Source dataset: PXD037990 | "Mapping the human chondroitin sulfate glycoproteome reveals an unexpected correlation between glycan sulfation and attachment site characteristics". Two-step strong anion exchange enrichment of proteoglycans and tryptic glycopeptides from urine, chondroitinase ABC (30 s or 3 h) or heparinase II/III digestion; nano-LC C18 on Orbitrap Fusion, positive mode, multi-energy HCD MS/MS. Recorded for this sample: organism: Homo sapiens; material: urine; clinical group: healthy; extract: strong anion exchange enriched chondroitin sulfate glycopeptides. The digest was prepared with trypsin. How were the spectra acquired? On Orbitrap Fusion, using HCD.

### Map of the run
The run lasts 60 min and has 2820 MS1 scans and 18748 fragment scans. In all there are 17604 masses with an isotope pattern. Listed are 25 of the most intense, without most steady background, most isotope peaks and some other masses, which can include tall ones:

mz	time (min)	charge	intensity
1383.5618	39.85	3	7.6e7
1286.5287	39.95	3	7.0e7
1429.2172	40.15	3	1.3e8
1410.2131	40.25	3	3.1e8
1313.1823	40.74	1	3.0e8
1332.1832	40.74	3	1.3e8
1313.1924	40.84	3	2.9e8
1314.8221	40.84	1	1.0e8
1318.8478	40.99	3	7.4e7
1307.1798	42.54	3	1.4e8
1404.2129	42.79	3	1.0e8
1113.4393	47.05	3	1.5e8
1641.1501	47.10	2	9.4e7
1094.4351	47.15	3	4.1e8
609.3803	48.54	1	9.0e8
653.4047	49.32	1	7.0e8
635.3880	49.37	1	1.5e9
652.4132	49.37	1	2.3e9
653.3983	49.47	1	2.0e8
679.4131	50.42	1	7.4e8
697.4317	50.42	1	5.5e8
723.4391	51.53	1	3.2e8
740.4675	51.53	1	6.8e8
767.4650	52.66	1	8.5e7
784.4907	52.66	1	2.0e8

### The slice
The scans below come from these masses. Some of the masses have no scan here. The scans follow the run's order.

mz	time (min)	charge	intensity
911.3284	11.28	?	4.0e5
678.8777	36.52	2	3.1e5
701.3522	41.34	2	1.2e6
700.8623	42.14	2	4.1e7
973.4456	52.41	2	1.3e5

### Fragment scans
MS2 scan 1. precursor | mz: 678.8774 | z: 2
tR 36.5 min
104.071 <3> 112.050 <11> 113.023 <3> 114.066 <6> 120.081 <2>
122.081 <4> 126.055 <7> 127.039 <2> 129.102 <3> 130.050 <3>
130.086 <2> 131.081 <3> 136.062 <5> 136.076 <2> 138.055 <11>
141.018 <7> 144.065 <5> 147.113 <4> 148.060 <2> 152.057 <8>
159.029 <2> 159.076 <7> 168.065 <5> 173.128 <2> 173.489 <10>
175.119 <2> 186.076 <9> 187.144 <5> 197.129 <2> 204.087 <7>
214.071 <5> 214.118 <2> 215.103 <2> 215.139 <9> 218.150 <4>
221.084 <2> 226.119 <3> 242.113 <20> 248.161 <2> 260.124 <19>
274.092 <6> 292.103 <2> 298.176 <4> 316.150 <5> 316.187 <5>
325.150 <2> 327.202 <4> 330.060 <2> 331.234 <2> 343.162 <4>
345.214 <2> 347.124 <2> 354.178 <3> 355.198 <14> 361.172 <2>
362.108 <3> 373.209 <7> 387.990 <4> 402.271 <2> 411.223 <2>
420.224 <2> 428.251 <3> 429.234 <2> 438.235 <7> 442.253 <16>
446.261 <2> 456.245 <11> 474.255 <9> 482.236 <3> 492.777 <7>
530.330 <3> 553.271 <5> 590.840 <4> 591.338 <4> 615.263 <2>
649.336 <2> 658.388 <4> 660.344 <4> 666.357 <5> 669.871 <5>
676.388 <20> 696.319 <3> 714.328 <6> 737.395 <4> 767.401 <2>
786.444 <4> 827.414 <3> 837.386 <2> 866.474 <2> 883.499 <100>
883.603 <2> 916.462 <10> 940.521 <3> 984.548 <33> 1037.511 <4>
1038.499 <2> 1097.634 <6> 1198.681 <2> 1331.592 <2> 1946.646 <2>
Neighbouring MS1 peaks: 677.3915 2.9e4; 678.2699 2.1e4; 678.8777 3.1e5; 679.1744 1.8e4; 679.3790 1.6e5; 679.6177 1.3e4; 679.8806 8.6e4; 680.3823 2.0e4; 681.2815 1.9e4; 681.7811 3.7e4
First choice: SATLTPQQQALAK - secure
Fragment assignments:
| m/z | ion |
|---|---|
| 883.499 | y8 |
| 984.548 | y9 |
| 242.113 | b3-H2O |
| 260.124 | b3 |
| 442.253 | y8²⁺ |
| 355.198 | b4-H2O |
| 456.245 | b5-H2O |
| 215.139 | internal TL |
| 474.255 | b5 |
| 373.209 | b4 |
| 492.777 | y9²⁺ |
| 159.076 | b2 |
| 1097.634 | y10 |
| 187.144 | internal TL-CO |
| 316.187 | internal TLT |
| 669.871 | parent-H2O²⁺ |
| 553.271 | internal PQQQA |
| 666.357 | internal PQQQAL |
| 218.150 | y2 |
| 147.113 | y1 |
| 658.388 | y6 |
| 591.338 | y11-H2O²⁺ iso1 |
| 298.176 | internal TLT-H2O |
| 786.444 | y7 |
| 590.840 | y11-H2O²⁺ |
| 129.102 | y1-H2O |
| 482.236 | internal PQQQ |
| 530.330 | y5 |
| 226.119 | internal PQ |
| 354.178 | internal PQQ |
| 131.081 | a2 |
| 866.474 | y8-NH3 |
| 345.214 | a4 |
| 402.271 | y4 |
| 130.086 | y1-NH3 |
| 331.234 | y3 |
| 446.261 | a5 |
| 197.129 | internal TL-H2O |
| 1198.681 | y11 |

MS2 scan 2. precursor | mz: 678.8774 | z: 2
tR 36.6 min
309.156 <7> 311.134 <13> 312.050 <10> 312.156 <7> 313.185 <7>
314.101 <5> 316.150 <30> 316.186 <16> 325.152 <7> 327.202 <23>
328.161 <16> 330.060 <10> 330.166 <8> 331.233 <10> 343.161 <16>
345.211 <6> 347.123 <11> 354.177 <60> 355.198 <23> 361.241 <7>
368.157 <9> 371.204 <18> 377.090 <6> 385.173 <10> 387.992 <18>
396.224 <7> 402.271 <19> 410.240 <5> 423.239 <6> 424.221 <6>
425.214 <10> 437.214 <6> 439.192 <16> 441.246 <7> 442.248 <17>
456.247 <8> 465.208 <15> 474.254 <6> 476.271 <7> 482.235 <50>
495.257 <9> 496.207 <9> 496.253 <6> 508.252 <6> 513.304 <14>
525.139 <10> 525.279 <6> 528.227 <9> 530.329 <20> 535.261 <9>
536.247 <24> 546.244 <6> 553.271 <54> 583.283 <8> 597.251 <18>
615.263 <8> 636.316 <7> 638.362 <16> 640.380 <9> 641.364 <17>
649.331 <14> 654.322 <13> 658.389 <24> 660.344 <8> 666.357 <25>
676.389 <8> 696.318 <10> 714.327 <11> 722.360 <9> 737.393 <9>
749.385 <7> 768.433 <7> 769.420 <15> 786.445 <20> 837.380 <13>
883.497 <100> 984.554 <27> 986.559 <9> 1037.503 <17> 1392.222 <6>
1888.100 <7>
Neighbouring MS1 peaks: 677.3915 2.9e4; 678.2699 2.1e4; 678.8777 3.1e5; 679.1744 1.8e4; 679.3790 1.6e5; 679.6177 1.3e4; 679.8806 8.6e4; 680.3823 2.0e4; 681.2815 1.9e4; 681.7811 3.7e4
The same precursor as scan 1 and at about the same time. The peaks in common include that scan's y3, y4, y5, y6, y7, y8, y8²⁺ and y9.
First choice: SATLTPQQQALAK - secure
Fragment assignments:
| m/z | ion |
|---|---|
| 883.497 | y8 |
| 354.177 | internal PQQ |
| 553.271 | internal PQQQA |
| 482.235 | internal PQQQ |
| 984.554 | y9 |
| 666.357 | internal PQQQAL |
| 658.389 | y6 |
| 355.198 | b4-H2O |
| 786.445 | y7 |
| 530.329 | y5 |
| 402.271 | y4 |
| 641.364 | y6-NH3 |
| 442.248 | y8²⁺ |
| 316.186 | internal TLT |
| 328.161 | internal QQA |
| 769.420 | y7-NH3 |
| 513.304 | y5-NH3 |
| 331.233 | y3 |
| 456.247 | b5-H2O |
| 441.246 | internal QQAL |
| 313.185 | internal QAL |
| 474.254 | b5 |

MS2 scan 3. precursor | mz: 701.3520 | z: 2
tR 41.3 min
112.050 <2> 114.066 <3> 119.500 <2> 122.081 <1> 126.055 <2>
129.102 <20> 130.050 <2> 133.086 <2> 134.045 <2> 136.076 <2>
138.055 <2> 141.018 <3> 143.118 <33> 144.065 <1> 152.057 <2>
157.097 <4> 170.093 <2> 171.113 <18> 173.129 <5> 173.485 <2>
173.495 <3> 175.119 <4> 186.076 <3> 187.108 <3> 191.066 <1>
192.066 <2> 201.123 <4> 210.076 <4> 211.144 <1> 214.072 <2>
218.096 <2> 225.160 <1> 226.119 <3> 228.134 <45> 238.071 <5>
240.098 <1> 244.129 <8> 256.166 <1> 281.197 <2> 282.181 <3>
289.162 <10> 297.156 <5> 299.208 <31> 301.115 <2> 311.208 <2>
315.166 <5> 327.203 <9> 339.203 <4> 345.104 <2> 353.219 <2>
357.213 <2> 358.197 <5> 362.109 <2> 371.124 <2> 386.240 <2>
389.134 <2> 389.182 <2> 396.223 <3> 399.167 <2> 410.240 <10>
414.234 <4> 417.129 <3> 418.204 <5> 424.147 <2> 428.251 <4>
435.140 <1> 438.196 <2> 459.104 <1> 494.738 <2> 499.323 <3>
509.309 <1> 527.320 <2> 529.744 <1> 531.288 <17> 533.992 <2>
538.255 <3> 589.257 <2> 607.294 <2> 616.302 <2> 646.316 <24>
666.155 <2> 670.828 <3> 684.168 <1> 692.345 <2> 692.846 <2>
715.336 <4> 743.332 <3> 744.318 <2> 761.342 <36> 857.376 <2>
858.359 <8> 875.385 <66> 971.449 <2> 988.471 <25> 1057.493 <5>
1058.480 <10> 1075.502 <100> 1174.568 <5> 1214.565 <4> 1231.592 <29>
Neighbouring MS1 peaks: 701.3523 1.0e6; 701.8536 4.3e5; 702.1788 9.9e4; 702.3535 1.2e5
First choice: AVGVSLNN(+0.98)DLENR - secure
Fragment assignments:
| m/z | ion |
|---|---|
| 1075.502 | y9 |
| 875.385 | y7 |
| 228.134 | b3 |
| 761.342 | y6 |
| 143.118 | a2 |
| 299.208 | a4 |
| 1231.592 | y11 |
| 988.471 | y8 |
| 646.316 | y5 |
| 129.102 | internal VG-CO |
| 171.113 | b2 |
| 531.288 | y4 |
| 289.162 | y2 |
| 1058.480 | y9-NH3 |
| 327.203 | b4 |
| 244.129 | internal GVS |
| 858.359 | y7-NH3 |
| 173.129 | internal SL-CO |
| 1057.493 | y9-H2O |
| 297.156 | internal SLN-H2O |
| 315.166 | internal SLN |
| 418.204 | y3 |
| 1174.568 | y10 |
| 414.234 | b5 |
| 157.097 | internal VG |
| 175.119 | y1 |
| 201.123 | internal SL |
| 1214.565 | y11-NH3 |
| 226.119 | internal GVS-H2O |
| 396.223 | b5-H2O |
| 499.323 | a6 |
| 187.108 | internal VS |
| 743.332 | y6-H2O |
| 538.255 | y9²⁺ |
| 438.196 | y7²⁺ |
| 971.449 | y8-NH3 |
| 386.240 | a5 |
| 494.738 | y8²⁺ |
| 692.846 | parent-H2O²⁺ iso1 |
| 616.302 | y11²⁺ |
| 692.345 | parent-H2O²⁺ |
| 357.213 | internal GVSL |
| 527.320 | b6 |
| 607.294 | y11-H2O²⁺ |
| 744.318 | y6-NH3 |
| 345.104 | internal NN(+0.98)D |
| 857.376 | y7-H2O |
| 509.309 | b6-H2O |
| 529.744 | y9-NH3²⁺ |
| 256.166 | internal VGV |

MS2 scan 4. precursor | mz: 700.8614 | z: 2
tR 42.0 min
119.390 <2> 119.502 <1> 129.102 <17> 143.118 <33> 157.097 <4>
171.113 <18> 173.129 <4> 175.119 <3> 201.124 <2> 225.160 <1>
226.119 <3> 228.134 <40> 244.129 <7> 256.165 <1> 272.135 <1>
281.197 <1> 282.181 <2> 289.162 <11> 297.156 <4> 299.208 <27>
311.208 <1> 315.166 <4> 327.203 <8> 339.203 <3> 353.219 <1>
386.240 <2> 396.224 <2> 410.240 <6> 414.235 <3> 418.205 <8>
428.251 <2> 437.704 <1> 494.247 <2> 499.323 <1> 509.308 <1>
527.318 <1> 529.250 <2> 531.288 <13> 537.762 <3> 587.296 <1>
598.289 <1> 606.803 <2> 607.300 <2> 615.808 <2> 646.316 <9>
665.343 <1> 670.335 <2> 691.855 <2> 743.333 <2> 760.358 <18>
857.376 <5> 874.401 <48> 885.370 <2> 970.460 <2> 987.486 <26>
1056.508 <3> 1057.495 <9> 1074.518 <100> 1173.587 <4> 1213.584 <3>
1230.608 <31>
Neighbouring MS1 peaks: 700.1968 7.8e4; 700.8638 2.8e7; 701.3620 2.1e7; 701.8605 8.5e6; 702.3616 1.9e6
Relative to scan 3, the neutral mass is about 0.98 Da lighter. Recurring here: scan 3's b4, b5, b6, y1, y2, y3, y4 and y5. Moved by the same mass, divided by the ion's charge: that scan's y6 to 760.358, y7 to 874.401, y7²⁺ to 437.704, y8 to 987.486, y8²⁺ to 494.247.
First choice: AVGVSLNNDLENR - secure
Fragment assignments:
| m/z | ion |
|---|---|
| 1074.518 | y9 |
| 874.401 | y7 |
| 228.134 | b3 |
| 143.118 | a2 |
| 1230.608 | y11 |
| 299.208 | a4 |
| 987.486 | y8 |
| 171.113 | b2 |
| 760.358 | y6 |
| 129.102 | internal VG-CO |
| 531.288 | y4 |
| 289.162 | y2 |
| 646.316 | y5 |
| 1057.495 | y9-NH3 |
| 327.203 | b4 |
| 418.205 | y3 |
| 244.129 | internal GVS |
| 857.376 | y7-NH3 |
| 1173.587 | y10 |
| 173.129 | internal SL-CO |
| 315.166 | internal SLN |
| 297.156 | internal SLN-H2O |
| 157.097 | internal VG |
| 175.119 | y1 |
| 414.235 | b5 |
| 1213.584 | y11-NH3 |
| 1056.508 | y9-H2O |
| 537.762 | y9²⁺ |
| 226.119 | internal GVS-H2O |
| 201.124 | internal SL |
| 607.300 | y11-NH3²⁺ |
| 691.855 | parent-H2O²⁺ |
| 970.460 | y8-NH3 |
| 396.224 | b5-H2O |
| 529.250 | y9-NH3²⁺ |
| 743.333 | y6-NH3 |
| 615.808 | y11²⁺ |
| 386.240 | a5 |
| 494.247 | y8²⁺ |
| 606.803 | y11-H2O²⁺ |
| 509.308 | b6-H2O |
| 499.323 | a6 |
| 437.704 | y7²⁺ |
| 256.165 | internal VGV |
| 527.318 | b6 |
| 665.343 | y12²⁺ |
| 587.296 | y10²⁺ |
| 272.135 | y2-NH3 |

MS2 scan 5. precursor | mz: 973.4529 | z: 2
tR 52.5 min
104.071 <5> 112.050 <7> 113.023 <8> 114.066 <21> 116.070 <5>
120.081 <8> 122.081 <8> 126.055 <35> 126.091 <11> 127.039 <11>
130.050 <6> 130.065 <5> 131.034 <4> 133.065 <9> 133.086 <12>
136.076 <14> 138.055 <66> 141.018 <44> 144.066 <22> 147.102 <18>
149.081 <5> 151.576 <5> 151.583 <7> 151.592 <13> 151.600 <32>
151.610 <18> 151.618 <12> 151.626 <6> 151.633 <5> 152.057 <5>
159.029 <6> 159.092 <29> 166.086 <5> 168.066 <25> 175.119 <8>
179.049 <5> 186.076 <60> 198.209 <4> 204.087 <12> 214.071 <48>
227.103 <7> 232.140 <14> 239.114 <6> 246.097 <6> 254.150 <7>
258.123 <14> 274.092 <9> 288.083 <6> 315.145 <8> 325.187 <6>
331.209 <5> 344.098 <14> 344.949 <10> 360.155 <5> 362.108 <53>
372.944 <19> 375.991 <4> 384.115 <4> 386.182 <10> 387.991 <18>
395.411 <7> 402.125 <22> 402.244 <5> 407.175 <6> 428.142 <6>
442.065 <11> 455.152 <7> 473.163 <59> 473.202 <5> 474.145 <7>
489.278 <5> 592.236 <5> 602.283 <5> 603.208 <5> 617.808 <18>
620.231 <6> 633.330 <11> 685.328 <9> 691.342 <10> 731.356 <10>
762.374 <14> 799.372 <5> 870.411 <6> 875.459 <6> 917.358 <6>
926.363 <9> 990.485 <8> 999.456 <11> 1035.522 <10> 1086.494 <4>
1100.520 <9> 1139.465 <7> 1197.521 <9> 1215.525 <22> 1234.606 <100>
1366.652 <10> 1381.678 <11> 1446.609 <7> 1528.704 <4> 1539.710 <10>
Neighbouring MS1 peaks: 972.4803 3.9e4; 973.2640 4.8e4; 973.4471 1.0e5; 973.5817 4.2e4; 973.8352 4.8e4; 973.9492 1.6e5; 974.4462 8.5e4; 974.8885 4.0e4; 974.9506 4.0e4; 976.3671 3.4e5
First choice: THFEGINAESEPVGAWAM - favoured
Fragment assignments:
| m/z | ion |
|---|---|
| 159.092 | immonium W |
| 1215.525 | b11 |
| 999.456 | b9 |
| 731.356 | y7 |
| 1539.710 | b15 |
| 386.182 | b3 |
| 685.328 | b6 |
| 1197.521 | b11-H2O |
| 120.081 | immonium F |
| 407.175 | y3 |
| 239.114 | b2 |
| 870.411 | b8 |
| 799.372 | b7 |
| 1086.494 | b10 |

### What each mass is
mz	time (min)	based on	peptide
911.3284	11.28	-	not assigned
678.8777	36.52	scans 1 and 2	SATLTPQQQALAK
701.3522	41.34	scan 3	AVGVSLNN(+0.98)DLENR
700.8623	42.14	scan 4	AVGVSLNNDLENR
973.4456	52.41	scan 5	THFEGINAESEPVGAWAM (uncertain)